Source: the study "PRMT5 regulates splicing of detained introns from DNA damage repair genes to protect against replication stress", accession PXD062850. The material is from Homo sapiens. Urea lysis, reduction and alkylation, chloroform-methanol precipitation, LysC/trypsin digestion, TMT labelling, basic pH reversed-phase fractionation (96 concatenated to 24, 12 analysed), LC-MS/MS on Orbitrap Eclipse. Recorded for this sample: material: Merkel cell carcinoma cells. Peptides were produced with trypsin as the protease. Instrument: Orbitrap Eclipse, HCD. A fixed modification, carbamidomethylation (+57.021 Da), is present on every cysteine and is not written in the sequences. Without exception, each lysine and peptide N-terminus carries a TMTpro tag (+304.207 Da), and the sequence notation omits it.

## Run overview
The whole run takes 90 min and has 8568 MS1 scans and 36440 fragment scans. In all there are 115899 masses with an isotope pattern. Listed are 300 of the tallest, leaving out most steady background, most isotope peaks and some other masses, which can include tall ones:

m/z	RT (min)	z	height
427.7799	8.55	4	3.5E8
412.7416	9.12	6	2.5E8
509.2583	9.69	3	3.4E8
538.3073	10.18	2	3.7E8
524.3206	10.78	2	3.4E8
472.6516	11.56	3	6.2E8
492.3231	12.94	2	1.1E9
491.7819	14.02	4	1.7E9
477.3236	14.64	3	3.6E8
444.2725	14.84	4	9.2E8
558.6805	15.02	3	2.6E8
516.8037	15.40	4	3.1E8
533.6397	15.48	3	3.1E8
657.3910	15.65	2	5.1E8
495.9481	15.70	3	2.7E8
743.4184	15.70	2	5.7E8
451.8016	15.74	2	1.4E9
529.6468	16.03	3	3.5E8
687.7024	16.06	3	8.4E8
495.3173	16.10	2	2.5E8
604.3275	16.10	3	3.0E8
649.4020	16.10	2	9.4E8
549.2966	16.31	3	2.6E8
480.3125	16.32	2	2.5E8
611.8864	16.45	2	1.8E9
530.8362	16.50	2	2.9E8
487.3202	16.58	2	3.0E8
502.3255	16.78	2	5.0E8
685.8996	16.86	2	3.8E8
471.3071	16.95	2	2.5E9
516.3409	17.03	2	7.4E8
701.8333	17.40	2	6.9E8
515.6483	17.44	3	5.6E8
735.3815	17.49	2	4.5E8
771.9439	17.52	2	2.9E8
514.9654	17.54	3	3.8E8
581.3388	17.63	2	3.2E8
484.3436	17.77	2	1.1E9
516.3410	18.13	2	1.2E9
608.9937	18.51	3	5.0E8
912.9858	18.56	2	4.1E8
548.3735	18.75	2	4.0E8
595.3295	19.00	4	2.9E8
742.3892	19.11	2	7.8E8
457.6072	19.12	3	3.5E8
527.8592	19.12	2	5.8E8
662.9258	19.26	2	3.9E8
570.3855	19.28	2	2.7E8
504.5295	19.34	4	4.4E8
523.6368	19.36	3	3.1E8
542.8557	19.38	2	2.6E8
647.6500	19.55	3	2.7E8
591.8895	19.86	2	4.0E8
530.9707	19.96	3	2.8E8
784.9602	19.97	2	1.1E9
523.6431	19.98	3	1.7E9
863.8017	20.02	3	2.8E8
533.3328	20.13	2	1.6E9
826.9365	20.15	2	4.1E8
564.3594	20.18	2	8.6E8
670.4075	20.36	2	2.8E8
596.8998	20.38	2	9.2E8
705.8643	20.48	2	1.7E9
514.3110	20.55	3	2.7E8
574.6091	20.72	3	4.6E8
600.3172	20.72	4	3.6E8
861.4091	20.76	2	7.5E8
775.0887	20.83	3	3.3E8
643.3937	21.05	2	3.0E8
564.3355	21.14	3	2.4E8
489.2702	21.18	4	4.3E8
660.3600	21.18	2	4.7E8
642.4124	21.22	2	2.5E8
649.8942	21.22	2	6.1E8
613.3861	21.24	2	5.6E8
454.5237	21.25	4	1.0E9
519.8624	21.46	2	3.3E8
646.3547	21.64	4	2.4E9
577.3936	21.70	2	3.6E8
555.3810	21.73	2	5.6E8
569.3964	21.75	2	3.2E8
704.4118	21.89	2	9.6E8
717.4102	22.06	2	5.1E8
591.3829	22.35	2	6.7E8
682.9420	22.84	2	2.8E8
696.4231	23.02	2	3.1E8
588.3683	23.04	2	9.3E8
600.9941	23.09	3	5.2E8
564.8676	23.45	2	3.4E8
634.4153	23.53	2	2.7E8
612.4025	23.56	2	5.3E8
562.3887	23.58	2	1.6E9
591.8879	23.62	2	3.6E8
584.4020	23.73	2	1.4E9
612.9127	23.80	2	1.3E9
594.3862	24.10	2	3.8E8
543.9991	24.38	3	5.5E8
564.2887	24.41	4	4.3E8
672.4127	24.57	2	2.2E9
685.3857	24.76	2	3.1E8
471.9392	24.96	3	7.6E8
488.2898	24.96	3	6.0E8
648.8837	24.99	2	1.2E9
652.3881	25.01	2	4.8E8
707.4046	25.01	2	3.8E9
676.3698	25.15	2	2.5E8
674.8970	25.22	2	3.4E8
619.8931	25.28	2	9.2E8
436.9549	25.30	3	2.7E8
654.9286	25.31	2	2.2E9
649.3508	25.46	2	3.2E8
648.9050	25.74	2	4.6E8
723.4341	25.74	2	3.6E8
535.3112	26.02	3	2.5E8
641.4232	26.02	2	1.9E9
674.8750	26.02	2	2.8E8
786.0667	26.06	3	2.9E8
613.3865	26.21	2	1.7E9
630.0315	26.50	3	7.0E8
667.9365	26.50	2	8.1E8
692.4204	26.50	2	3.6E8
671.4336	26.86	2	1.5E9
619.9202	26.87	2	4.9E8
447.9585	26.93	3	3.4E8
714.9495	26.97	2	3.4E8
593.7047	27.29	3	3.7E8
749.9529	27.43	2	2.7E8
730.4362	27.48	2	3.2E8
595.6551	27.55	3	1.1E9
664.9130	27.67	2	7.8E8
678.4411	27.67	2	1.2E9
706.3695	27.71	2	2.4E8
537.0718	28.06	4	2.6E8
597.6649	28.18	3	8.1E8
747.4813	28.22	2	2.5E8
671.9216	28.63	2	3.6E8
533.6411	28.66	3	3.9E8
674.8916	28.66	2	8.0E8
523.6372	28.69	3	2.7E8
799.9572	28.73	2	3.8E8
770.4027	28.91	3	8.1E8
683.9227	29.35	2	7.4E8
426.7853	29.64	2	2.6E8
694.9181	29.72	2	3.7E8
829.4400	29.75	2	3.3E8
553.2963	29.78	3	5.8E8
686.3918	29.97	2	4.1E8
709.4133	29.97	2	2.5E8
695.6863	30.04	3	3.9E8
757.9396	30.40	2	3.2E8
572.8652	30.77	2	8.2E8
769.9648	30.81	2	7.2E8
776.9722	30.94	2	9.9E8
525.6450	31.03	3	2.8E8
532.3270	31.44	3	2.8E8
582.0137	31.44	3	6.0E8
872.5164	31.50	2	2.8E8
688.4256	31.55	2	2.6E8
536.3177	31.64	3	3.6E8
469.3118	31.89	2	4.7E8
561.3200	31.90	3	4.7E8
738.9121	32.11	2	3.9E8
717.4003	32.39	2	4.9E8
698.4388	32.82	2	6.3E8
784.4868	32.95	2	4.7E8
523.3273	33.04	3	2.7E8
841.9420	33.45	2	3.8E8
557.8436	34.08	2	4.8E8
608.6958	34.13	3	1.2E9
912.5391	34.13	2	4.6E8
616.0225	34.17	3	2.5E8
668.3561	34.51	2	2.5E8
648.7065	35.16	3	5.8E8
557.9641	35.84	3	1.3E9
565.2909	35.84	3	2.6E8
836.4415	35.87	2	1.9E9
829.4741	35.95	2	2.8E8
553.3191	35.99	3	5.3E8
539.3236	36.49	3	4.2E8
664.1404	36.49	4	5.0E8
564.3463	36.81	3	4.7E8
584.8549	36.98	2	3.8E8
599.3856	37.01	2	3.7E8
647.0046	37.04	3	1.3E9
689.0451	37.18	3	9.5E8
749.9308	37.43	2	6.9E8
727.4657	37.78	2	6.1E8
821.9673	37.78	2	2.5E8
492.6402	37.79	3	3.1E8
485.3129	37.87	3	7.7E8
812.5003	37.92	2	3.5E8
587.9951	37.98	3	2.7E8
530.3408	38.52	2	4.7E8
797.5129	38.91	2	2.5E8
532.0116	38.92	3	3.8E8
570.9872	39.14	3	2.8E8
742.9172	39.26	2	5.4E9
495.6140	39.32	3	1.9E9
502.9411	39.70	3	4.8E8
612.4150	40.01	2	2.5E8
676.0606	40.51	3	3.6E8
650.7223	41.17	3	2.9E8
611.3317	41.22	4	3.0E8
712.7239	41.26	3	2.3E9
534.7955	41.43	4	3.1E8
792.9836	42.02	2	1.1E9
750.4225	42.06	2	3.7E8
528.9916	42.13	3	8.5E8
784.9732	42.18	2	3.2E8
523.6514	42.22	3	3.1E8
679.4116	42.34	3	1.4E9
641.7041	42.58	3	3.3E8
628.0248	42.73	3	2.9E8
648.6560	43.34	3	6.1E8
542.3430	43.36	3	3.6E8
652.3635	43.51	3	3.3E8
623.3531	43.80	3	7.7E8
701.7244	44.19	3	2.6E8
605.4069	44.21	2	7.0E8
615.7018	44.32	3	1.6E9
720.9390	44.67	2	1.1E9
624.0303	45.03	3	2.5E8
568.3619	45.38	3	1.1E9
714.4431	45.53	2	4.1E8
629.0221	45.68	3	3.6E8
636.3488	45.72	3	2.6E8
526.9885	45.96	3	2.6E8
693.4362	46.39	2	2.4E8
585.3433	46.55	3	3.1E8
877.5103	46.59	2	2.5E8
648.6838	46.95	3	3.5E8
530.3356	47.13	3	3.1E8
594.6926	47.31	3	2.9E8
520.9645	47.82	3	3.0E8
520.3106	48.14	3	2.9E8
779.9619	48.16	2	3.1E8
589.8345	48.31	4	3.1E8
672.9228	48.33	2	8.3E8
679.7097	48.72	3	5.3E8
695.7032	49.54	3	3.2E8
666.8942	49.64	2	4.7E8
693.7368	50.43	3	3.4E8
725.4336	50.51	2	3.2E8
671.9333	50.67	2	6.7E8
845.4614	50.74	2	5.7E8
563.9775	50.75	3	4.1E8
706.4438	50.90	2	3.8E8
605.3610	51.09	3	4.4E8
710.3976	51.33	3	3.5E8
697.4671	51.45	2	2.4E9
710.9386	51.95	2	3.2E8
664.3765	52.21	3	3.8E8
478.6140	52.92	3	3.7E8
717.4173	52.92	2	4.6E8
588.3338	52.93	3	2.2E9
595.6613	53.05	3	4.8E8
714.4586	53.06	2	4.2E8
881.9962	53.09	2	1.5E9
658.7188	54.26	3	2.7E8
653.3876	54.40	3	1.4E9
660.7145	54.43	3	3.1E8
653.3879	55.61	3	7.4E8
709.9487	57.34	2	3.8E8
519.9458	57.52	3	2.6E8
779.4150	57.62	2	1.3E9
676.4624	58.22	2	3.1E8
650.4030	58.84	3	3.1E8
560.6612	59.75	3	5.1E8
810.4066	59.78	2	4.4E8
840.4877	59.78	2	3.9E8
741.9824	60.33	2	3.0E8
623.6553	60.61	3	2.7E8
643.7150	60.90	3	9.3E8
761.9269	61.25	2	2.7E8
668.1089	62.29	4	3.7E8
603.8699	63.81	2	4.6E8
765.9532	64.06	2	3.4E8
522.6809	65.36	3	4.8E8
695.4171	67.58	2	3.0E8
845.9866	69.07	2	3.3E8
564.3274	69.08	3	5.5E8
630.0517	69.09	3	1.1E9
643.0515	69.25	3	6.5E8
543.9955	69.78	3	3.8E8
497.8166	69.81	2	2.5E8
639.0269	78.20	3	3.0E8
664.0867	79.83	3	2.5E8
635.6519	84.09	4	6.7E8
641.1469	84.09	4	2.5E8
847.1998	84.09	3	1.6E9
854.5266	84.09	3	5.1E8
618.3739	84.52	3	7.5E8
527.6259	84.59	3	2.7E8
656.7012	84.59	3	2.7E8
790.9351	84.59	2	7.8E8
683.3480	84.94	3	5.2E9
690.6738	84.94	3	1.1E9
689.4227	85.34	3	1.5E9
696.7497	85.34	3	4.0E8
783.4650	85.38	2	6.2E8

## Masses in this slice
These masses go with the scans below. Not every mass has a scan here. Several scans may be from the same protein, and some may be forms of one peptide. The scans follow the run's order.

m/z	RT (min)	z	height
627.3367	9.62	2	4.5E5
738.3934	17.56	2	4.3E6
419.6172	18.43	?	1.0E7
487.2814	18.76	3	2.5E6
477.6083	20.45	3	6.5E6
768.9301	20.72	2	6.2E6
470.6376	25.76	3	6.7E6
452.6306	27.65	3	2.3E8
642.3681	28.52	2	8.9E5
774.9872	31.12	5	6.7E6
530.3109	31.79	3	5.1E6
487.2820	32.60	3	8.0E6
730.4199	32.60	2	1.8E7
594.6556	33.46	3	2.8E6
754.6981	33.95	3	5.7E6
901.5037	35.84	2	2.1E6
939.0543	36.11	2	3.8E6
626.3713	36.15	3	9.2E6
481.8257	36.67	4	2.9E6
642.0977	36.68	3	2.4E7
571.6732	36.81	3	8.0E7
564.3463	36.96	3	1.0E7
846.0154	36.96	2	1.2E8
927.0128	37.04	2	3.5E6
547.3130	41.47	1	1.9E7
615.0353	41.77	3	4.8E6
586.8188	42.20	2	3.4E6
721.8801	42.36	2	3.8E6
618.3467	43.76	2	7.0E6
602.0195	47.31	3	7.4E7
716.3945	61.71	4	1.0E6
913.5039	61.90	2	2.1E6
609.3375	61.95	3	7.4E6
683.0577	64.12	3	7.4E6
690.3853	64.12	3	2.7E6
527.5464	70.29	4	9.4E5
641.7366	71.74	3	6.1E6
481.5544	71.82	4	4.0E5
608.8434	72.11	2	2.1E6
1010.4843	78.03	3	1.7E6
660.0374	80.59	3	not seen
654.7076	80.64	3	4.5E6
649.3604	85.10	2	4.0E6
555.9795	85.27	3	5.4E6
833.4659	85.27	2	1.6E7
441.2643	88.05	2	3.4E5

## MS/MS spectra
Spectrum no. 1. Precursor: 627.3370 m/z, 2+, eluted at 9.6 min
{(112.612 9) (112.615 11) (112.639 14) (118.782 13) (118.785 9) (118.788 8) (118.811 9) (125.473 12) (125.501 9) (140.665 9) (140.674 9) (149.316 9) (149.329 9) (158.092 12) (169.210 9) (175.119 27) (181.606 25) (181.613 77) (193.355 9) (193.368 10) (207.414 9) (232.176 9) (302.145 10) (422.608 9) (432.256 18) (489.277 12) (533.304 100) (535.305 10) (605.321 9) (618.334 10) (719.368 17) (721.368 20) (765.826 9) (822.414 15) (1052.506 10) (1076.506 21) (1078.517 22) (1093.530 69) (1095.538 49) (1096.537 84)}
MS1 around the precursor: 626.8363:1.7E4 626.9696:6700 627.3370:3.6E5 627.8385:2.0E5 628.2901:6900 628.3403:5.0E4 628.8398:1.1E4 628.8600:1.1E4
Ion assignments: 533.304 [y5]; 175.119 [y1]; 721.368 [b4]; 432.256 [y4]; 719.368 [y7]; 822.414 [b5]; 158.092 [y1-NH3]; 618.334 [p-H2O++]; 535.305 [b2]; 302.145 [y3-NH3]
Match: TEADTISGR
How sure: very strong

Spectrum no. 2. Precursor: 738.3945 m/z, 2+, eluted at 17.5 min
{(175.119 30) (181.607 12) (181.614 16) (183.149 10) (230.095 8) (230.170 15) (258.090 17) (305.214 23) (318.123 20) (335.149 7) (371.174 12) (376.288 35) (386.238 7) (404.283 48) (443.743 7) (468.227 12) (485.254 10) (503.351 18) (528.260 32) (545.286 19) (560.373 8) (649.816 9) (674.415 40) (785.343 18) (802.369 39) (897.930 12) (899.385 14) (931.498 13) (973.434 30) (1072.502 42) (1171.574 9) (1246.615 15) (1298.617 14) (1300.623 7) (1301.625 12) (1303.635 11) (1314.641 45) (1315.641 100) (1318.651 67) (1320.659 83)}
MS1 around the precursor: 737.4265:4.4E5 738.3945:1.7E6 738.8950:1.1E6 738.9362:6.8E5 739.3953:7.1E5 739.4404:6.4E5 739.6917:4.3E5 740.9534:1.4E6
Ion assignments: 404.283 [b1]; 1072.502 [y9]; 674.415 [b4]; 802.369 [y6]; 376.288 [a1]; 528.260 [y4-NH3]; 973.434 [y8]; 175.119 [y1]; 305.214 [intact tag]; 318.123 [y2-NH3]; 545.286 [y4]; 503.351 [b2]; 785.343 [y6-NH3]; 258.090 [int(PC)]; 899.385 [y7-NH3]; 931.498 [b6]; 371.174 [int(CPI)]; 468.227 [int(PCPI)]; 230.095 [int(PC-CO)]; 560.373 [b3]; 335.149 [y2]
Match: VVGNPCPICR
How sure: very strong

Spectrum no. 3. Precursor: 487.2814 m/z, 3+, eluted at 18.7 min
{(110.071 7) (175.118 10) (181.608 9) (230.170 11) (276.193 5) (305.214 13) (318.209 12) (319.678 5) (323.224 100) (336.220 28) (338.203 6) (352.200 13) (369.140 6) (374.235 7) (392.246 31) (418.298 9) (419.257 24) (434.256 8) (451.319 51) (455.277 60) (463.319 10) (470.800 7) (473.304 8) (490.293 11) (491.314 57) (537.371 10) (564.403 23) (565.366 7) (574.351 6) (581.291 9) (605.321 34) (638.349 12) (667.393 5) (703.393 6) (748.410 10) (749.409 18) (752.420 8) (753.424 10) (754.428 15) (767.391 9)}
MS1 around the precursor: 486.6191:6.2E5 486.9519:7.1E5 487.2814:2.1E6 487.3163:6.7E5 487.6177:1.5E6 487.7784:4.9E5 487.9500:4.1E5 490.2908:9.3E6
Ion assignments: 491.314 [b2]; 451.319 [y1]; 392.246 [b1]; 564.403 [y2]; 305.214 [intact tag]; 638.349 [b3]; 463.319 [a2]; 767.391 [b4]; 473.304 [b2-H2O]; 574.351 [b3-CH4SO]; 703.393 [b4-CH4SO]
Match: SVM[Oxidation]EELK
How sure: very strong

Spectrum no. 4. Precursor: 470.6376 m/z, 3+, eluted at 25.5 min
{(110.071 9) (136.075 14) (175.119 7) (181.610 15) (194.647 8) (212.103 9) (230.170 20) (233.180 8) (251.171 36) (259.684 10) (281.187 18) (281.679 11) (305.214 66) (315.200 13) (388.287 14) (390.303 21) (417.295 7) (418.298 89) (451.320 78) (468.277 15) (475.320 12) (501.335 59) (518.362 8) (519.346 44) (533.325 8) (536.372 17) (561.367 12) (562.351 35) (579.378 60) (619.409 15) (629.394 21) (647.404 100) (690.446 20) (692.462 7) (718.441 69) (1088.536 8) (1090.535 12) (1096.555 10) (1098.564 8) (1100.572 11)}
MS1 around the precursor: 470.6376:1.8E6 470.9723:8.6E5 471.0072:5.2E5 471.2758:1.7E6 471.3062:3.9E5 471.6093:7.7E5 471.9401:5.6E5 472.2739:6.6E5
Ion assignments: 647.404 [b3]; 418.298 [b1]; 451.320 [y1]; 718.441 [b4]; 305.214 [intact tag]; 579.378 [y2]; 501.335 [b2-H2O]; 519.346 [b2]; 562.351 [y2-NH3]; 390.303 [a1]; 629.394 [b3-H2O]; 690.446 [a4]; 619.409 [a3]; 561.367 [y2-H2O]; 281.679 [y2-NH3++]; 692.462 [y3]
Match: LTQAIQK
How sure: moderate
Other candidates: ITQALQK - very weak
Mass alone cannot separate the I and L versions.

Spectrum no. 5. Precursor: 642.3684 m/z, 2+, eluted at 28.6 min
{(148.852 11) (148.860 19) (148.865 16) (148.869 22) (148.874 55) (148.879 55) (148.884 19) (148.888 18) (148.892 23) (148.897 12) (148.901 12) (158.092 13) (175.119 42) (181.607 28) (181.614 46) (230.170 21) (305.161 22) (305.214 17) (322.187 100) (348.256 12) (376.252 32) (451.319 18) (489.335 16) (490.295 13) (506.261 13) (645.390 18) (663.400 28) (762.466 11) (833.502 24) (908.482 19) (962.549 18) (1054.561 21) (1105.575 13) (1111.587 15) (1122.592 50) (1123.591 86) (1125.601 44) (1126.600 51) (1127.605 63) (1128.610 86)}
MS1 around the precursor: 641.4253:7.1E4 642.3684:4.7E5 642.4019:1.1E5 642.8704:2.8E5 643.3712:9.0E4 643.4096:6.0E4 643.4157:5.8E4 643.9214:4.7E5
Ion assignments: 322.187 [y2]; 175.119 [y1]; 376.252 [b1]; 663.400 [b4]; 833.502 [b6]; 305.161 [y2-NH3]; 908.482 [y8]; 962.549 [b7]; 645.390 [b4-H2O]; 305.214 [intact tag]; 489.335 [b2]; 158.092 [y1-NH3]; 348.256 [a1]; 762.466 [b5]
Match: AISSVAEFR
How sure: very strong

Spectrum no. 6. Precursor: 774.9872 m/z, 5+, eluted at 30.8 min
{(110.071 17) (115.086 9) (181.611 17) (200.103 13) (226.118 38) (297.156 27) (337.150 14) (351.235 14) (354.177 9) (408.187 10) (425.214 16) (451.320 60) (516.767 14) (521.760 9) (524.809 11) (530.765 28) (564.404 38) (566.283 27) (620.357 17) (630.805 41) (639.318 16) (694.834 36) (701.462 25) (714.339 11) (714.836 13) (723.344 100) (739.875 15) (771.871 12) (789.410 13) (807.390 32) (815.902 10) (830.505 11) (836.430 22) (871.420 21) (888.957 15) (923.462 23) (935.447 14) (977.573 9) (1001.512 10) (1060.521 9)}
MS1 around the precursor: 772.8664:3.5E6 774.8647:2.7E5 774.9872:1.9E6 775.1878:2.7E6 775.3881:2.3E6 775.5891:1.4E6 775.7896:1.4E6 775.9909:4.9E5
Ion assignments: 723.344 [b11++]; 451.320 [y1]; 630.805 [b9++]; 564.404 [y2]; 226.118 [int(QP)]; 694.834 [b10++]; 807.390 [b13++]; 530.765 [b7++]; 566.283 [b8++]; 297.156 [int(PAQ)]; 701.462 [y3]; 923.462 [b6]; 836.430 [b5]; 871.420 [b14++]; 110.071 [imm(H)]; 620.357 [b3]; 425.214 [int(PAQQ)]; 739.875 [y10++]; 888.957 [y13++]; 351.235 [y3++]; 935.447 [b15++]; 200.103 [int(AQ)]; 789.410 [y11++]; 714.836 [b11-NH3++]; 771.871 [b12++]; 524.809 [y6++]; 714.339 [b11-H2O++]; 830.505 [y4]; 1001.512 [y15++]; 521.760 [b7-H2O++]; 977.573 [y5]; 1060.521 [b7]; 354.177 [int(QQP)]
Match: TVDTDSHAEQGPAQQPQAQVEDADAFEHIK
How sure: very strong

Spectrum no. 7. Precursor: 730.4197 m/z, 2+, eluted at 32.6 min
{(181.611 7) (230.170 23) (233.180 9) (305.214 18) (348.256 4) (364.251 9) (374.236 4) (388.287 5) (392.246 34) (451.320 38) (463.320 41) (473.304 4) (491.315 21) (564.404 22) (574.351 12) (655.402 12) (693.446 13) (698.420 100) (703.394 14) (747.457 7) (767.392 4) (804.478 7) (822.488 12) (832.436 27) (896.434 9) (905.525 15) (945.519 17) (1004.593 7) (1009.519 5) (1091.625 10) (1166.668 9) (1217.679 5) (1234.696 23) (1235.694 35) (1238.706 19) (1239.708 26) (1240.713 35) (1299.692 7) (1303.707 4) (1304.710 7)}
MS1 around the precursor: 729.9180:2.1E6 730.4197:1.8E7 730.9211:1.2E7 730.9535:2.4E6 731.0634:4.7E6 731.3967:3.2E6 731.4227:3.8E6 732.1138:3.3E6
The same neutral mass as scan 3, in a different charge state, but 14 min later. Recurring here: that scan's b1, b2, b4, y1 and y2.
Ion assignments: 698.420 [p-CH4SO++]; 463.320 [a2]; 451.320 [y1]; 392.246 [b1]; 832.436 [b5-CH4SO]; 564.404 [y2]; 491.315 [b2]; 305.214 [intact tag]; 945.519 [b6-CH4SO]; 905.525 [y5-CH4SO]; 703.394 [b4-CH4SO]; 693.446 [y3]; 574.351 [b3-CH4SO]; 822.488 [y4]; 896.434 [b5]; 364.251 [a1]; 1004.593 [y6-CH4SO]; 804.478 [y4-H2O]; 1009.519 [b6]; 767.392 [b4]; 473.304 [b2-H2O]
Match: SVM[Oxidation]EELK
How sure: very strong

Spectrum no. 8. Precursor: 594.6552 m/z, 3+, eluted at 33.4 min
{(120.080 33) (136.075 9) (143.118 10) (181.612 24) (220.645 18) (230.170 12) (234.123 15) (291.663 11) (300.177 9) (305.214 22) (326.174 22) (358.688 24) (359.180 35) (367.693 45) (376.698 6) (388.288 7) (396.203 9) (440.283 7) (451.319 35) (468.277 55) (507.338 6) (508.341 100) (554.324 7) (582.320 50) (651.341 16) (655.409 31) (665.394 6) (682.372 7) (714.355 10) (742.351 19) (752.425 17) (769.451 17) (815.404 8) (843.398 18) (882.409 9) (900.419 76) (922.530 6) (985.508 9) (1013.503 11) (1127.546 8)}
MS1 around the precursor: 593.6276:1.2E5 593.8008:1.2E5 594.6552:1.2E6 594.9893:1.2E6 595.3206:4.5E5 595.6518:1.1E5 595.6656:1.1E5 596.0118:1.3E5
Ion assignments: 508.341 [y2]; 900.419 [b5]; 468.277 [b1]; 582.320 [b2]; 451.319 [y1]; 120.080 [imm(F)]; 655.409 [y3]; 305.214 [intact tag]; 742.351 [b3]; 843.398 [b4]; 769.451 [y4]; 752.425 [y4-NH3]; 1013.503 [b6]; 714.355 [a3]; 136.075 [imm(Y)]; 985.508 [a6]; 882.409 [b5-H2O]; 815.404 [a4]; 1127.546 [b7]; 440.283 [a1]; 554.324 [a2]; 922.530 [y6-NH3]
Match: YNCTGLNFGK
How sure: very strong

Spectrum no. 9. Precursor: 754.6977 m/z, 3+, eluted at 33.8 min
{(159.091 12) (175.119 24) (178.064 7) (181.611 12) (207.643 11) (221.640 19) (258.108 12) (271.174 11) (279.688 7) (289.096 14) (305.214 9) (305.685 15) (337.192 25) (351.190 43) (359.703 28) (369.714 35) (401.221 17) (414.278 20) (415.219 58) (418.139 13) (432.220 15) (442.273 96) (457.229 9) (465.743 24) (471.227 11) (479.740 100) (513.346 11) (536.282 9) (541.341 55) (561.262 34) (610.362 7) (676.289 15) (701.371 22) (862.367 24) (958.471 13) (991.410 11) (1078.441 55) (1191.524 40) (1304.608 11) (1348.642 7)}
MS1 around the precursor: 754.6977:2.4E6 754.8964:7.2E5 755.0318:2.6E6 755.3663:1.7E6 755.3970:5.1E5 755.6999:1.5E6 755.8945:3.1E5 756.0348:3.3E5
Ion assignments: 479.740 [b5++]; 442.273 [b1]; 415.219 [b4++]; 541.341 [b2]; 1078.441 [y8]; 351.190 [b3++]; 1191.524 [y9]; 561.262 [y4]; 862.367 [y6]; 175.119 [y1]; 701.371 [b3]; 414.278 [a1]; 221.640 [b1++]; 432.220 [y3]; 676.289 [y5]; 289.096 [int(CQ)]; 958.471 [b5]; 418.139 [int(CQE)]; 258.108 [int(QE)]; 159.091 [imm(W)]; 271.174 [b2++]; 513.346 [a2]; 991.410 [y7]; 471.227 [b5-NH3++]; 1304.608 [y10]; 305.214 [intact tag]; 536.282 [b6++]
Match: HVCQEIISEWDEQER
How sure: very strong

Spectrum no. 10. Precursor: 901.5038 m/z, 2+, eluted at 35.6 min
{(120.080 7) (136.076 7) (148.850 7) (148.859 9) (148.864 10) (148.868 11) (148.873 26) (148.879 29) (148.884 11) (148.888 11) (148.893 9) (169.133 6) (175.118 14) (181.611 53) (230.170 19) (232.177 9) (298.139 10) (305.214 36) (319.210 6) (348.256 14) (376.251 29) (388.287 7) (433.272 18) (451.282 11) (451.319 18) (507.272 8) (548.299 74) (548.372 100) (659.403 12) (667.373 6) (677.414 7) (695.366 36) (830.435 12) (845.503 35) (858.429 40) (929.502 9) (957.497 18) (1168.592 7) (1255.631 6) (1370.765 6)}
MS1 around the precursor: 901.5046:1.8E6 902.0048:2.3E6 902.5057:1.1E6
Ion assignments: 548.372 [y2]; 548.299 [b3]; 858.429 [b5]; 305.214 [intact tag]; 695.366 [b4]; 845.503 [y5]; 376.251 [b1]; 451.319 [y1]; 433.272 [b2]; 957.497 [b6]; 348.256 [a1]; 830.435 [a5]; 659.403 [y3-H2O]; 298.139 [int(PAE)]; 929.502 [a6]; 136.076 [imm(Y)]; 677.414 [y3]; 120.080 [imm(F)]; 667.373 [a4]
Match: AGN[Deamidated]FYVPAEPK
How sure: very strong

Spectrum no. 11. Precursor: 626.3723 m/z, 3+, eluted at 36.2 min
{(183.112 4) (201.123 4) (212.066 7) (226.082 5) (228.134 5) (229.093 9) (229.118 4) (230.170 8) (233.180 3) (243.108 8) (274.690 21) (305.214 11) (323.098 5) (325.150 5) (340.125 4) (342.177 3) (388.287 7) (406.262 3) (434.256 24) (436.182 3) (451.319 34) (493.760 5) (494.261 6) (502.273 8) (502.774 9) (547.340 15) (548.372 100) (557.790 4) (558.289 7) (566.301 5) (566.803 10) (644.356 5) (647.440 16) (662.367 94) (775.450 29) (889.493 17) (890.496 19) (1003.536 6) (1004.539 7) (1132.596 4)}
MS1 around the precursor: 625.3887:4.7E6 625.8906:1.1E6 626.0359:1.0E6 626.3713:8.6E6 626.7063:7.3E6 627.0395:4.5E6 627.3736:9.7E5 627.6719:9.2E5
Ion assignments: 548.372 [y2]; 662.367 [b3]; 451.319 [y1]; 775.450 [b4]; 434.256 [b1]; 274.690 [y2++]; 890.496 [b5 13C]; 889.493 [b5]; 647.440 [y3]; 547.340 [b2]; 305.214 [intact tag]; 229.093 [int(NN)]; 243.108 [int(NQ)]; 1004.539 [b6 13C]; 1003.536 [b6]; 228.134 [int(IN)]; 644.356 [b3-H2O]; 201.123 [int(LD-CO)]; 229.118 [int(LD)]; 342.177 [int(INN)]; 406.262 [a1]
Match: ELDINNQVVPK
How sure: very strong

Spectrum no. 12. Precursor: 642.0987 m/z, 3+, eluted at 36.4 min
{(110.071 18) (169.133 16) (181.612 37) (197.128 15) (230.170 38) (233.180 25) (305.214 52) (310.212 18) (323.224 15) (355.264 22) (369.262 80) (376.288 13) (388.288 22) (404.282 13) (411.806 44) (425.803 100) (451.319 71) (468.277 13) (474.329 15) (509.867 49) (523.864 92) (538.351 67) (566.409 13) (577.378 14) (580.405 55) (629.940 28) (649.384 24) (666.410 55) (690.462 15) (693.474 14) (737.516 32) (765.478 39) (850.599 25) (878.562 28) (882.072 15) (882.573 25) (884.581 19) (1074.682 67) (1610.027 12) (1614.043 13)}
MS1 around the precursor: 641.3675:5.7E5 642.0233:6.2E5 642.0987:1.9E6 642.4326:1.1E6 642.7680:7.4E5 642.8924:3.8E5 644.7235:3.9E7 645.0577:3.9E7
Ion assignments: 425.803 [b2++]; 523.864 [b4++]; 369.262 [b1++]; 451.319 [y1]; 1074.682 [y7]; 538.351 [y2]; 580.405 [b5++]; 666.410 [y3]; 305.214 [intact tag]; 765.478 [y4]; 737.516 [b1]; 878.562 [y5]; 629.940 [b6++]; 850.599 [b2]; 649.384 [y3-NH3]; 310.212 [int(IPV)]; 169.133 [int(PV-CO)]; 197.128 [int(PV)]; 474.329 [b3++]
Match: KIPVLVQSK
How sure: very strong

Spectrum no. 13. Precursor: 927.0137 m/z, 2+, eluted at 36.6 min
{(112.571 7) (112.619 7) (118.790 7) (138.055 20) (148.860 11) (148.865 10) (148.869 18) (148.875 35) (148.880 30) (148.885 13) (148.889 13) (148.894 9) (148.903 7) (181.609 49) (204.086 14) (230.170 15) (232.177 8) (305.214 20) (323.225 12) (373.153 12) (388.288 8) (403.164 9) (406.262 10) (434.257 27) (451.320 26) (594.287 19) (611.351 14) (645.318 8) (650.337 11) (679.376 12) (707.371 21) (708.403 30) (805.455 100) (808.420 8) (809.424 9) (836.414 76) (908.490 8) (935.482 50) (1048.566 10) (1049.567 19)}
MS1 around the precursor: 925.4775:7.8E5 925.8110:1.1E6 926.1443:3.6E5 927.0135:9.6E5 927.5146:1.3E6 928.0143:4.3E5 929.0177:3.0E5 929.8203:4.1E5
Ion assignments: 805.455 [y4]; 836.414 [b4]; 935.482 [b5]; 708.403 [y3]; 434.257 [b1]; 451.320 [y1]; 707.371 [b3]; 305.214 [intact tag]; 594.287 [b2]; 611.351 [y2]; 679.376 [a3]; 1048.566 [b6]; 406.262 [a1]; 403.164 [int(CLE)]; 808.420 [a4]
Match: ECLEVIPPCK
How sure: very strong

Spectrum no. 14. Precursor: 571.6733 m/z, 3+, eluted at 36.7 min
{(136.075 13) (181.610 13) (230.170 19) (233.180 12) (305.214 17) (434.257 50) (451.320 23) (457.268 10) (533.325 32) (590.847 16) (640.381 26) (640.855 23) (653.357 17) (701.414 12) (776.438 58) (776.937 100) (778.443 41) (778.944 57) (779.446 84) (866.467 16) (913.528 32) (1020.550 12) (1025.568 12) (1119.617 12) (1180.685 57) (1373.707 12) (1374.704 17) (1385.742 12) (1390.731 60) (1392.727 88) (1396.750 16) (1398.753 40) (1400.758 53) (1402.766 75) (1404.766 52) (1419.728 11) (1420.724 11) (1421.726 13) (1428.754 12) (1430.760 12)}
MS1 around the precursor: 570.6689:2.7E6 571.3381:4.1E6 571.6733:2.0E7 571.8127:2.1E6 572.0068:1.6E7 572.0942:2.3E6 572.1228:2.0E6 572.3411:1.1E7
Ion assignments: 1180.685 [y8]; 434.257 [b1]; 533.325 [b2]; 913.528 [y5]; 640.381 [y9++]; 451.320 [y1]; 305.214 [intact tag]; 590.847 [y8++]; 701.414 [b4]; 457.268 [y5++]
Match: EVPAVPETLK with a sodium ion in place of a proton (+21.982 Da); the site is not settled
How sure: strong

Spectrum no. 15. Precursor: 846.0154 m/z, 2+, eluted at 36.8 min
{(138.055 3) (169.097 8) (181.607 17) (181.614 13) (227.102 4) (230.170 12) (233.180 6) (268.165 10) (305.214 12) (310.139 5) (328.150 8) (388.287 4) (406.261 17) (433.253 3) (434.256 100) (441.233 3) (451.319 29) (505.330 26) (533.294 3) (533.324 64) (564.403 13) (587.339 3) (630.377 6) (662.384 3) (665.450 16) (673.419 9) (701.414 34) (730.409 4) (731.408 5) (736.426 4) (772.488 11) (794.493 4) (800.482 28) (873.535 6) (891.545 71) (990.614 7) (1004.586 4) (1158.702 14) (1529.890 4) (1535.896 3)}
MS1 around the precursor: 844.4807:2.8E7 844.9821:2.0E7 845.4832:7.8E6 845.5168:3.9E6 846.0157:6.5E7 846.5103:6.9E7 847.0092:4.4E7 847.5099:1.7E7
Against scan 14, this peptide measures about 21.98 Da lighter. Shared peaks include scan 14's b1, b2, b4 and y1. Moved by the same mass: that scan's y5 to 891.545, y8 to 1158.702.
Ion assignments: 434.256 [b1]; 891.545 [y5]; 533.324 [b2]; 701.414 [b4]; 451.319 [y1]; 800.482 [b5]; 505.330 [a2]; 406.261 [a1]; 665.450 [y3]; 1158.702 [y8]; 564.403 [y2]; 305.214 [intact tag]; 772.488 [a5]; 268.165 [int(VPA)]; 673.419 [a4]; 328.150 [int(PET)]; 169.097 [int(PA)]; 990.614 [y6]; 630.377 [b3]; 873.535 [y5-H2O]; 310.139 [int(PET-H2O)]; 227.102 [int(PE)]; 794.493 [y4]; 441.233 [int(PETL)]
Match: EVPAVPETLK
How sure: very strong

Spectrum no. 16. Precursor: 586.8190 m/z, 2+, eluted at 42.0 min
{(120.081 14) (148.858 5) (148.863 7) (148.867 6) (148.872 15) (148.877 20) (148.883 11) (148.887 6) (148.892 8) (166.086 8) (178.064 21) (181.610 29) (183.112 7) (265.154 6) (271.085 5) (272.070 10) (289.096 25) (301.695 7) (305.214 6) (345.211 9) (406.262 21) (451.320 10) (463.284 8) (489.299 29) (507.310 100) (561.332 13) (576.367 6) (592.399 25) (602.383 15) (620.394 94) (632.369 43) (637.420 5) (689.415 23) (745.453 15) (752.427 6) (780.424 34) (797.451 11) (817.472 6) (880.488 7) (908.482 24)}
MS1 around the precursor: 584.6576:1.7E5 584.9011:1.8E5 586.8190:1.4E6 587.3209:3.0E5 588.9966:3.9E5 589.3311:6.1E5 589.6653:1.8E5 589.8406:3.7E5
Ion assignments: 507.310 [b2]; 620.394 [b3]; 780.424 [b4]; 489.299 [b2-H2O]; 592.399 [a3]; 289.096 [int(CQ)]; 908.482 [b5]; 406.262 [b1]; 602.383 [b3-H2O]; 120.081 [imm(F)]; 166.086 [y1]; 880.488 [a5]; 752.427 [a4]; 265.154 [y2]; 305.214 [intact tag]
Match: TTICQVF
How sure: very strong

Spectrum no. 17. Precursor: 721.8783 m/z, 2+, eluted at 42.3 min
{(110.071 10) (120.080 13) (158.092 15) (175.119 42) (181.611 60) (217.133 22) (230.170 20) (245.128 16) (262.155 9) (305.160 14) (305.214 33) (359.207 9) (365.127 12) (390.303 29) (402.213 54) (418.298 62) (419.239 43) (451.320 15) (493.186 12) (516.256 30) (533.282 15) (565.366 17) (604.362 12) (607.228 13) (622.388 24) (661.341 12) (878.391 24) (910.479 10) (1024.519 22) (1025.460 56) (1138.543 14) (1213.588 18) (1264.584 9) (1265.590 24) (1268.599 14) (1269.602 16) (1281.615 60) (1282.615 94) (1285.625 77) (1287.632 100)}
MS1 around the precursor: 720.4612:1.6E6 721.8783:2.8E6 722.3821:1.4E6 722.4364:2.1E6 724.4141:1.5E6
Ion assignments: 418.298 [b1]; 1025.460 [y8]; 402.213 [y3-NH3]; 419.239 [y3]; 175.119 [y1]; 305.214 [intact tag]; 516.256 [y4-NH3]; 390.303 [a1]; 622.388 [b3]; 878.391 [y7]; 1024.519 [b6]; 217.133 [int(PF-CO)]; 565.366 [b2]; 245.128 [int(PF)]; 533.282 [y4]; 158.092 [y1-NH3]; 305.160 [y2-NH3]; 120.080 [imm(F)]; 365.127 [int(FGC)]; 493.186 [int(FGCQ)]; 661.341 [y5]; 910.479 [b5]
Match: IFGCQNPFR
How sure: very strong

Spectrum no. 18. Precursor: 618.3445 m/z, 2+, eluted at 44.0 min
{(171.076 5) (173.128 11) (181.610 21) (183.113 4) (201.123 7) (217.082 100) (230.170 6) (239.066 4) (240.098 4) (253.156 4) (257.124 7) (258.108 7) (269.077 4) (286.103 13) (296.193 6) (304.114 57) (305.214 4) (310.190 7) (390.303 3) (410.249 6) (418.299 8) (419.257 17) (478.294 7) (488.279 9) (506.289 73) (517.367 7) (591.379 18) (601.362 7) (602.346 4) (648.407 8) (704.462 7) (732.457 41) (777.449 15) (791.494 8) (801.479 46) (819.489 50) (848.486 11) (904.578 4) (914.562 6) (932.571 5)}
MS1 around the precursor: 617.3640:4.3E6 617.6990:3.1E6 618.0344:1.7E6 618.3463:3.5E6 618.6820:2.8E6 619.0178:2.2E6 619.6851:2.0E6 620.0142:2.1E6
Ion assignments: 217.082 [y2-H2O]; 506.289 [b2]; 304.114 [y3]; 819.489 [b5]; 801.479 [b5-H2O]; 732.457 [b4]; 591.379 [a3]; 419.257 [b1]; 286.103 [y3-H2O]; 173.128 [int(SL-CO)]; 488.279 [b2-H2O]; 791.494 [a5]; 201.123 [int(SL)]; 704.462 [a4]; 601.362 [b3-H2O]; 478.294 [a2]; 914.562 [b6-H2O]; 932.571 [b6]; 183.113 [int(LS[Dehydrated])]; 305.214 [intact tag]; 602.346 [b3-NH3]; 904.578 [a6]
Match: NSLLSLS[Dehydrated]DT
How sure: weak
Other candidates: NSLLSLSDT[Dehydrated] - very weak; NSLLSLSD[Dehydrated]T - very weak
The doubt is over which residue is modified.

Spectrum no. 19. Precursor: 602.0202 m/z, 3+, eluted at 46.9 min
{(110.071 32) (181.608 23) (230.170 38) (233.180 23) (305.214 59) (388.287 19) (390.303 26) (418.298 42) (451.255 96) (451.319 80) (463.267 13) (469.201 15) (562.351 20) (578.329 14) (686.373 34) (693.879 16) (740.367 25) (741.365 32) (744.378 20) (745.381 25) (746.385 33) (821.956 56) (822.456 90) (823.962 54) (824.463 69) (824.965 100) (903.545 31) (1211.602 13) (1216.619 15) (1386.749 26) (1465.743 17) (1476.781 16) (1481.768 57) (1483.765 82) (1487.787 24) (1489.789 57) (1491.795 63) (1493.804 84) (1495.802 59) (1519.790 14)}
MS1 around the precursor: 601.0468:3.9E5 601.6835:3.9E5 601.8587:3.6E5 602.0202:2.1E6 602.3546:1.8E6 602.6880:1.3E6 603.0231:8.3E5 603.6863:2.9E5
Ion assignments: none
Match: unidentified

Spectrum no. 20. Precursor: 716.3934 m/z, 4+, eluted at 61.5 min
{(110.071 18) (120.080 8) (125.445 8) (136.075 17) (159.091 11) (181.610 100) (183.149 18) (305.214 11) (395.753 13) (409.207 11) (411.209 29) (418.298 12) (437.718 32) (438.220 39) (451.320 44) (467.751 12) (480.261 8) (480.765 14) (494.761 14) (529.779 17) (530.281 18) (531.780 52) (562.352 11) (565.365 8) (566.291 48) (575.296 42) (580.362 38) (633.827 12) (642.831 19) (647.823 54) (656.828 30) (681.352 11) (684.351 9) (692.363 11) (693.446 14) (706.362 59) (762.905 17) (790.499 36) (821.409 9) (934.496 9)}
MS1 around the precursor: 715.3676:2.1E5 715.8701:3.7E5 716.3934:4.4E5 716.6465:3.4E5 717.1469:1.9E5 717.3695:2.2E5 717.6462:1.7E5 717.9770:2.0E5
Ion assignments: 706.362 [b9++]; 647.823 [b8-H2O++]; 531.780 [b6++]; 566.291 [b7-H2O++]; 451.320 [y1]; 575.296 [b7++]; 580.362 [y2]; 790.499 [y4]; 656.828 [b8++]; 411.209 [b4++]; 110.071 [imm(H)]; 762.905 [b10++]; 136.075 [imm(Y)]; 693.446 [y3]; 395.753 [y4++]; 467.751 [b5++]; 562.352 [y2-H2O]; 305.214 [intact tag]; 821.409 [b4]; 684.351 [b3]; 934.496 [b5]
Match: YTDHLQSYVIYSLGQPLEK
How sure: very strong

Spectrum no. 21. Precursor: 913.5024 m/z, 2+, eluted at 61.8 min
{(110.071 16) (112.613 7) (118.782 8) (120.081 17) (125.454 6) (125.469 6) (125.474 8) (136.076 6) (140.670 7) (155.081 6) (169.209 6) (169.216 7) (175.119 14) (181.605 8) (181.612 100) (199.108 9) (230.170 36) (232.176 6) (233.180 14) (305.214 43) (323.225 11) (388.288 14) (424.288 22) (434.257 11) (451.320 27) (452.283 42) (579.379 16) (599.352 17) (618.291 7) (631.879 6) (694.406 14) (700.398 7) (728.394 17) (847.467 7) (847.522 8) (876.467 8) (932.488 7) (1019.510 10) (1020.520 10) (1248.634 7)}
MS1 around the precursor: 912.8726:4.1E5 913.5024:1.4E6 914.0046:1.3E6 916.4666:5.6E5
Ion assignments: 305.214 [intact tag]; 452.283 [b1]; 451.320 [y1]; 424.288 [a1]; 728.394 [b3]; 120.081 [imm(F)]; 599.352 [b2]; 579.379 [y2]; 694.406 [y3]; 1020.520 [b6 13C]; 1019.510 [b6]; 932.488 [b5]; 700.398 [a3]
Match: FFEFGSLDQK
How sure: very strong

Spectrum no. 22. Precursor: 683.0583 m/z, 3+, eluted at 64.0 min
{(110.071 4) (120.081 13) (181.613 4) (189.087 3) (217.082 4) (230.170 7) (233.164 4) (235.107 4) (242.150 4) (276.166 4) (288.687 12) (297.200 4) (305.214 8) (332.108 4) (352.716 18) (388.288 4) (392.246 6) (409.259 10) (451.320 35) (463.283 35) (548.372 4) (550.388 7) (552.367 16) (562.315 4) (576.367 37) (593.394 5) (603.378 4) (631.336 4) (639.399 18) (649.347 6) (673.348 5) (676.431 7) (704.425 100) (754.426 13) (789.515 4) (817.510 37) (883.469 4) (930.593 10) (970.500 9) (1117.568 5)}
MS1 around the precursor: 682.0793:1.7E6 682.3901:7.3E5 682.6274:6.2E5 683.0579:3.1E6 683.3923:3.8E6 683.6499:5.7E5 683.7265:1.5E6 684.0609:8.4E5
Ion assignments: 704.425 [b4]; 576.367 [b3]; 817.510 [b5]; 451.320 [y1]; 463.283 [b2]; 639.399 [y3]; 552.367 [y2]; 754.426 [y4]; 120.081 [imm(F)]; 930.593 [b6]; 970.500 [y6]; 305.214 [intact tag]; 676.431 [a4]; 392.246 [b1]; 1117.568 [y7]; 883.469 [y5]; 235.107 [int(FS)]; 217.082 [int(SE)]; 548.372 [a3]; 332.108 [int(SED)]; 789.515 [a5]; 242.150 [int(LQ)]; 189.087 [int(ST)]
Match: SALQILFSEDSTK
How sure: very strong

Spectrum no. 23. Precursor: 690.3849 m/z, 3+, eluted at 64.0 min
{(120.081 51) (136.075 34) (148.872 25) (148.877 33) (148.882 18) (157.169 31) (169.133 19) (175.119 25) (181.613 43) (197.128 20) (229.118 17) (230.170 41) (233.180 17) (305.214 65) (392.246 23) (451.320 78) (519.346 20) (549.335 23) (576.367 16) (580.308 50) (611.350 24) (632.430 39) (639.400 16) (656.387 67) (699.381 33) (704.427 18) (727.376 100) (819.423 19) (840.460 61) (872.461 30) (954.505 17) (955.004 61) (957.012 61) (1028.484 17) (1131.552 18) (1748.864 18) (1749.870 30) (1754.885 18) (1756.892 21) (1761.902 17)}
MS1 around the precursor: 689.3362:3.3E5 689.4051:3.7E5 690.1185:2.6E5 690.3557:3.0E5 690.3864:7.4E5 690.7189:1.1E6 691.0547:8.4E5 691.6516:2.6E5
Ion assignments: 451.320 [y1]; 305.214 [intact tag]; 120.081 [imm(F)]; 392.246 [b1]; 704.427 [b4]; 576.367 [b3]; 639.400 [y3]
Match: SALQILFSEDSTK plus a sodium ion in place of a proton (+21.982 Da), site not determined
How sure: weak

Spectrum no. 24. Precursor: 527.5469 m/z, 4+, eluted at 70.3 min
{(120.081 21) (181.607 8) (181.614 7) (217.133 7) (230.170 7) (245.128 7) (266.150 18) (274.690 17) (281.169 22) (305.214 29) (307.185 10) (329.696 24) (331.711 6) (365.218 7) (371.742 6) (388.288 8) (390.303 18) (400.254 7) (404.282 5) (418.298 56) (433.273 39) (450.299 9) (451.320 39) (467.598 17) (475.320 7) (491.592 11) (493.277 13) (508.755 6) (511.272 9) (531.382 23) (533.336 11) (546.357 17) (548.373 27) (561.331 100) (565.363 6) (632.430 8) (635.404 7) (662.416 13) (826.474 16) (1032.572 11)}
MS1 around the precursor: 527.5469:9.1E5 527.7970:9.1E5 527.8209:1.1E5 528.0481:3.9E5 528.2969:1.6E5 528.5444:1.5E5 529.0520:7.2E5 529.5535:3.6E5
Ion assignments: none
Match: none found

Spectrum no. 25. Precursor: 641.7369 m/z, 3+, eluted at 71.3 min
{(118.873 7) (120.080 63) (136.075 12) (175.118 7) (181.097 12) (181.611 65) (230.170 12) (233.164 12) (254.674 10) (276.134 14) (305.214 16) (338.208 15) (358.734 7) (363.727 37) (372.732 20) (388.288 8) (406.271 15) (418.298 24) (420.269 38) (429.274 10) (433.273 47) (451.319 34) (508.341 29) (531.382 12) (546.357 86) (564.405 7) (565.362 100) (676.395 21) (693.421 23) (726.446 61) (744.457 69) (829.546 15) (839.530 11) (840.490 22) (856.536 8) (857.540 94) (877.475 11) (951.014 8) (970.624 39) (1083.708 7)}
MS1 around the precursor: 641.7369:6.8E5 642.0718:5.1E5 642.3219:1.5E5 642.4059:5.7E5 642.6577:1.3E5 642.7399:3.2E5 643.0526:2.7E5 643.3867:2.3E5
Ion assignments: 565.362 [y3]; 857.540 [b5]; 546.357 [b2]; 744.457 [b4]; 120.080 [imm(F)]; 726.446 [b4-H2O]; 433.273 [b1]; 970.624 [b6]; 451.319 [y1]; 508.341 [y2]; 693.421 [y4]; 840.490 [y5]; 676.395 [y4-NH3]; 305.214 [intact tag]; 829.546 [a5]; 276.134 [int(FQ)]; 839.530 [b5-H2O]; 254.674 [y2++]; 1083.708 [b7]
Match: QLPTLILFQGGK
How sure: very strong

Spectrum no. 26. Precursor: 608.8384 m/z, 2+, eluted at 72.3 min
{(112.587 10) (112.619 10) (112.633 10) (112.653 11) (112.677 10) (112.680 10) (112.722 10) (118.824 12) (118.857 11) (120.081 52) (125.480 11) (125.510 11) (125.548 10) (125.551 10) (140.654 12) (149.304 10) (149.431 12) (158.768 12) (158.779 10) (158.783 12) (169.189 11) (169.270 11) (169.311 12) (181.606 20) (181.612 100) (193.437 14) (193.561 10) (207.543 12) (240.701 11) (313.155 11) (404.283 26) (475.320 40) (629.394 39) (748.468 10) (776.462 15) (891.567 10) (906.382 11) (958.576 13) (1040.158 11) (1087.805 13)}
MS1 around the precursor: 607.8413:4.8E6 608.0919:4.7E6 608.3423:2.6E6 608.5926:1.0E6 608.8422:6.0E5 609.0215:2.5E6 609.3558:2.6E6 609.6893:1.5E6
Ion assignments: 120.081 [imm(F)]; 475.320 [b2]; 629.394 [b4]; 404.283 [b1]; 776.462 [b5]; 313.155 [y2]; 748.468 [a5]
Match: VAPGFQFF
How sure: very strong

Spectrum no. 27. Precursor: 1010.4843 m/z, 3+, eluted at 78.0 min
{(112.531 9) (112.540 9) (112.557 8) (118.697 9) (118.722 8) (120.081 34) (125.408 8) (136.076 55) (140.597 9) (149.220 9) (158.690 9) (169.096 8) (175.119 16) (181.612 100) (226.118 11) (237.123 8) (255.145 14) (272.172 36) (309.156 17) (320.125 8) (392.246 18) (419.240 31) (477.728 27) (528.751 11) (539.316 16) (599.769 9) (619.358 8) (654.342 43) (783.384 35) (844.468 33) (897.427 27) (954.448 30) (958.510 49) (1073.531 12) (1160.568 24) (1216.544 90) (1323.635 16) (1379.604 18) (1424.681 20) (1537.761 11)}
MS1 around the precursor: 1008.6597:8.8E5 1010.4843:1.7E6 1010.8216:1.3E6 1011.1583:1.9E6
Ion assignments: 1216.544 [b8]; 136.076 [imm(Y)]; 958.510 [y8]; 654.342 [b3]; 272.172 [y2]; 783.384 [b4]; 120.081 [imm(F)]; 844.468 [y7]; 419.240 [y3]; 954.448 [b6]; 897.427 [b5]; 1160.568 [y10]; 1424.681 [y12]; 392.246 [b1]; 1379.604 [b9]; 1323.635 [y11]; 175.119 [y1]; 539.316 [b2]; 255.145 [y2-NH3]; 1073.531 [y9]; 1537.761 [y13]; 226.118 [int(PQ)]; 619.358 [y5]; 320.125 [int(GFD)]
Match: SFDENGFDYLLTYSDNPQTVFPR
How sure: very strong

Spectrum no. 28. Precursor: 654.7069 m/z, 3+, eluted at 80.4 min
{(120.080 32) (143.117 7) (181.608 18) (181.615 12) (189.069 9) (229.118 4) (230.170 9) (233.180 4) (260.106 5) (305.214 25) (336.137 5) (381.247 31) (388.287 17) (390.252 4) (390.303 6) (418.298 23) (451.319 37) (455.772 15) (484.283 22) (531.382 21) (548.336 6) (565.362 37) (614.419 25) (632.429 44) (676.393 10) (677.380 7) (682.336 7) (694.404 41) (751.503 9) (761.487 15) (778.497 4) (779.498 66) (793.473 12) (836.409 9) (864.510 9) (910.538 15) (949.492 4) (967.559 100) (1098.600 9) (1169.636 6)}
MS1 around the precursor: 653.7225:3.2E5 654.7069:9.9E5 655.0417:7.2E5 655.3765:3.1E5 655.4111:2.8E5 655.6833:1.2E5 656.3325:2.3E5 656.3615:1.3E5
Ion assignments: 967.559 [b6]; 779.498 [b4]; 632.429 [b3]; 694.404 [y3]; 565.362 [y2]; 451.319 [y1]; 120.080 [imm(F)]; 614.419 [b3-H2O]; 305.214 [intact tag]; 418.298 [b1]; 531.382 [b2]; 910.538 [b5]; 761.487 [b4-H2O]; 793.473 [y4]; 676.393 [y3-H2O]; 864.510 [y5]; 189.069 [int(MG)]; 751.503 [a4]; 1098.600 [b7]; 677.380 [y3-NH3]; 548.336 [y2-NH3]; 390.303 [a1]; 1169.636 [b8]; 260.106 [int(GMA)]; 336.137 [int(FMG)]; 229.118 [int(VE)]
Match: LLTFMGMAVENK
How sure: very strong

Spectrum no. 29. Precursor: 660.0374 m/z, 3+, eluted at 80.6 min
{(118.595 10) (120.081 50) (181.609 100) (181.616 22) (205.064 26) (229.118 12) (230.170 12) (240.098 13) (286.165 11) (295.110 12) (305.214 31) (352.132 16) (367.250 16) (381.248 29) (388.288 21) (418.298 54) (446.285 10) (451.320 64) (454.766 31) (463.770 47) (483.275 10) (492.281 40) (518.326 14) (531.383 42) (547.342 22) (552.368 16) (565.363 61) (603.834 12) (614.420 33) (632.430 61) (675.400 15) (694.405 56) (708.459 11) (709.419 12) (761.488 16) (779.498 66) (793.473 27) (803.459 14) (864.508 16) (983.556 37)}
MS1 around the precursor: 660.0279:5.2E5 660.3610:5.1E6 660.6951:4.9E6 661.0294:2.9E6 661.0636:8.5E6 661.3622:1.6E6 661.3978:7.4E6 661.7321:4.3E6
Compared with scan 28, this peptide measures about 15.99 Da heavier. The peaks in common include scan 28's b2, b3, b4, y1, y2, y3, y4 and y5. Moved by the same mass: that scan's b6 to 983.556.
Ion assignments: 779.498 [b4]; 451.320 [y1]; 565.363 [y2]; 632.430 [b3]; 694.405 [y3]; 418.298 [b1]; 120.081 [imm(F)]; 531.383 [b2]; 983.556 [b6]; 614.420 [b3-H2O]; 305.214 [intact tag]; 793.473 [y4]; 205.064 [int(M[Oxidation]G)]; 761.488 [b4-H2O]; 864.508 [y5]; 352.132 [int(FM[Oxidation]G)]; 295.110 [int(FM[Oxidation])]; 229.118 [int(VE)]
Match: LLTFM[Oxidation]GMAVENK
How sure: very strong

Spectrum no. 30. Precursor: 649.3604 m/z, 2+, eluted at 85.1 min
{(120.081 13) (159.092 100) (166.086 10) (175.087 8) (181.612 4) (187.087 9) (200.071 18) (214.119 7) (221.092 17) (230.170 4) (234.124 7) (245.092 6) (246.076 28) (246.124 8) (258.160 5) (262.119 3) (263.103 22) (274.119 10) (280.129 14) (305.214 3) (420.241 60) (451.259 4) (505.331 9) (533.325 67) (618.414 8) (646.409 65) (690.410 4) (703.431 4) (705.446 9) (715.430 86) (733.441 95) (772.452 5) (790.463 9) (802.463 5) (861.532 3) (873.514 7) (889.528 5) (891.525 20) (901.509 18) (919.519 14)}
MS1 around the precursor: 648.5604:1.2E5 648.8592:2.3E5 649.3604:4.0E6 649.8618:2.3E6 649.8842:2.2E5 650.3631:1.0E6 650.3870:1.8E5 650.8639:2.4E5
Ion assignments: 159.092 [imm(W)]; 733.441 [b4]; 715.430 [b4-H2O]; 533.325 [b2]; 646.409 [b3]; 420.241 [b1]; 263.103 [y2-NH3]; 891.525 [a5]; 901.509 [b5-H2O]; 919.519 [b5]; 280.129 [y2]; 120.081 [imm(F)]; 166.086 [y1]; 274.119 [int(SW)]; 505.331 [a2]; 705.446 [a4]; 618.414 [a3]; 246.124 [int(SW-CO)]; 214.119 [int(VN)]; 305.214 [intact tag]; 262.119 [y2-H2O]
Match: DILSWVNF
How sure: very strong

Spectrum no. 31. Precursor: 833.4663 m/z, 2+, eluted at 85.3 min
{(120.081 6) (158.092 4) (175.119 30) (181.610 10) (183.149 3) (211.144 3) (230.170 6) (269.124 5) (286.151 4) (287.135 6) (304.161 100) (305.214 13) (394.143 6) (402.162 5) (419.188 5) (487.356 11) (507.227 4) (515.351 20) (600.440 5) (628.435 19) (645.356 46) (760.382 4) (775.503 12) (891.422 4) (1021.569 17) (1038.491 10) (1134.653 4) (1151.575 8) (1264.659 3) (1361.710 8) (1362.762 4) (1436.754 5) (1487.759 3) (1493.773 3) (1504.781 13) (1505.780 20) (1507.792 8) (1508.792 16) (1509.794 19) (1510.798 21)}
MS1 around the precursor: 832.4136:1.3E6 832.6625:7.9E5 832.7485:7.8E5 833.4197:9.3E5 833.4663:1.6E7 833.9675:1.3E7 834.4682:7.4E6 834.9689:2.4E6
Ion assignments: 304.161 [y2]; 645.356 [y5]; 175.119 [y1]; 515.351 [b2]; 628.435 [b3]; 1021.569 [b6]; 305.214 [intact tag]; 775.503 [b4]; 487.356 [a2]; 1038.491 [y8]; 1151.575 [y9]; 287.135 [y2-NH3]; 120.081 [imm(F)]; 394.143 [int(FMD)]; 419.188 [y3]; 402.162 [y3-NH3]; 600.440 [a3]; 891.422 [y7]; 158.092 [y1-NH3]; 1362.762 [b9]; 286.151 [y2-H2O]; 760.382 [y6]; 1134.653 [b7]; 507.227 [int(LFMD)]; 1264.659 [y10]
Match: PLLFMDLLDER
How sure: very strong

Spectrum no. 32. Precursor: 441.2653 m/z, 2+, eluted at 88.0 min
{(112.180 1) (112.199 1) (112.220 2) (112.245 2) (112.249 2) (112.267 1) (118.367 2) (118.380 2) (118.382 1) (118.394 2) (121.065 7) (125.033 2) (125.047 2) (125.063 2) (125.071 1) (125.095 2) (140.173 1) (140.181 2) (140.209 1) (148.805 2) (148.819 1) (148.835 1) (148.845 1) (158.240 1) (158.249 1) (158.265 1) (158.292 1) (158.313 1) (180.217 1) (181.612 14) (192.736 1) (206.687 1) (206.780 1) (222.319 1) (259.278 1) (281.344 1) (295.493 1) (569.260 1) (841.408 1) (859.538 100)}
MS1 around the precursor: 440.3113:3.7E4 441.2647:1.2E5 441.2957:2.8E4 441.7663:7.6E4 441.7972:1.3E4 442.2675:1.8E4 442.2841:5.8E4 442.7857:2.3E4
Ion assignments: none
Match: none found

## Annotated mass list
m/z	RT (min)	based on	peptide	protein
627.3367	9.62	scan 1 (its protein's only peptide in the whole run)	TEADTISGR	OLFML3 (rests on one peptide)
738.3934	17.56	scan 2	VVGNPCPICR	MRPS18B
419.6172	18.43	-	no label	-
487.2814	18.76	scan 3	SVM[Oxidation]EELK	MAGOHB (or a close relative)
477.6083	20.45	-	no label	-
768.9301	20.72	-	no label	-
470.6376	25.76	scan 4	LTQAIQK (I or L uncertain)	MRPS18B (or a close relative)
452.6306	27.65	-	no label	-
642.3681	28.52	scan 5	AISSVAEFR	MDN1
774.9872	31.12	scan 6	TVDTDSHAEQGPAQQPQAQVEDADAFEHIK	MDN1
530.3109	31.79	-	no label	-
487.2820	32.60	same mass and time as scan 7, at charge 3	SVM[Oxidation]EELK	MAGOHB (or a close relative)
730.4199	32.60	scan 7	SVM[Oxidation]EELK	MAGOHB (or a close relative)
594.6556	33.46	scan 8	YNCTGLNFGK	TMX2
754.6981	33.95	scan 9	HVCQEIISEWDEQER	MDN1
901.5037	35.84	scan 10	AGN[Deamidated]FYVPAEPK	RPL7
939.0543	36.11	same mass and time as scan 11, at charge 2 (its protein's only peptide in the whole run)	ELDINNQVVPK	GOLM2 (rests on one peptide)
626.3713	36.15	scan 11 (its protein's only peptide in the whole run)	ELDINNQVVPK	GOLM2 (rests on one peptide)
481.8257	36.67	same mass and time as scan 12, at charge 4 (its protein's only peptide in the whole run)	KIPVLVQSK	GTPBP1 (rests on one peptide)
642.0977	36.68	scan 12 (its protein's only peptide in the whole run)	KIPVLVQSK	GTPBP1 (rests on one peptide)
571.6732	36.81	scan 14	EVPAVPETLK plus a sodium ion in place of a proton (+21.982 Da), site not determined	RPL7
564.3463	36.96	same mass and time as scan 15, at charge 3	EVPAVPETLK	RPL7
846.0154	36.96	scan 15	EVPAVPETLK	RPL7
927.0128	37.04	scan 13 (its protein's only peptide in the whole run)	ECLEVIPPCK	VAV2 (rests on one peptide)
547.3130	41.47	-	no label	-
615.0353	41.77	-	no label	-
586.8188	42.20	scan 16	TTICQVF	MDN1
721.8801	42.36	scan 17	IFGCQNPFR	MDN1
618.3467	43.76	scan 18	NSLLSLS[Dehydrated]DT (site uncertain)	EIF3M
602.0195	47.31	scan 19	no label	-
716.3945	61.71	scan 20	YTDHLQSYVIYSLGQPLEK	EXOC1
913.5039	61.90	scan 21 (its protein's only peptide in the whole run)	FFEFGSLDQK	PUM2 (rests on one peptide)
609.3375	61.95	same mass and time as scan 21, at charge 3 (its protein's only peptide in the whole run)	FFEFGSLDQK	PUM2 (rests on one peptide)
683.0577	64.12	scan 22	SALQILFSEDSTK	UTP4
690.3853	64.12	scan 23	SALQILFSEDSTK + a sodium ion in place of a proton (+21.982 Da) (site open) (only a guess)	UTP4, if the peptide is right
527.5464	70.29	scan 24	no label	-
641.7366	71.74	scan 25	QLPTLILFQGGK	TMX2
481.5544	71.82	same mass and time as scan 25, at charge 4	QLPTLILFQGGK	TMX2
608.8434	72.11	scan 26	VAPGFQFF	MDN1
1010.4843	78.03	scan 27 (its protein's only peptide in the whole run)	SFDENGFDYLLTYSDNPQTVFPR	STARD7 (rests on one peptide)
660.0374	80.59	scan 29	LLTFM[Oxidation]GMAVENK	EIF3M
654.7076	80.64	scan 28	LLTFMGMAVENK	EIF3M
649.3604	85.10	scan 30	DILSWVNF	MDN1
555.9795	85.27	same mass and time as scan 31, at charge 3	PLLFMDLLDER	UTP4
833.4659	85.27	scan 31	PLLFMDLLDER	UTP4
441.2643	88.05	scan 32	no label	-

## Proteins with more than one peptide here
- Scans 2 and 4: 2 peptides of Small ribosomal subunit protein mS40 (MRPS18B, Q9Y676). These scans cover residues 100-109 and 150-156 of its 258 residues. 1 of the peptides could also come from a close relative.
- Scans 5, 6, 9, 16, 17, 26 and 30: 7 peptides of Midasin (MDN1, Q9NU22). These scans cover residues 434-441, 1397-1403, 1604-1611, 1864-1872, 3120-3128, 3526-3540 and 5123-5152 of its 5596 residues.
- Scans 8 and 25: 2 peptides of Thioredoxin-related transmembrane protein 2 (TMX2, Q9Y320). These scans cover residues 184-193 and 216-227 of its 296 residues.
- Scans 10, 14 and 15: 2 peptides of Large ribosomal subunit protein uL30 (RPL7, P18124). These scans cover residues 10-19 and 78-88 of its 248 residues.
- Scans 18, 28 and 29: 2 peptides of Eukaryotic translation initiation factor 3 subunit M (EIF3M, Q7L2H7). These scans cover residues 279-290 and 366-374 of its 374 residues.
- Scans 22 and 31: 2 peptides of U3 small nucleolar RNA-associated protein 4 homolog (UTP4, Q969X6). These scans cover residues 439-451 and 649-659 of its 686 residues. Scan 23 may belong here too.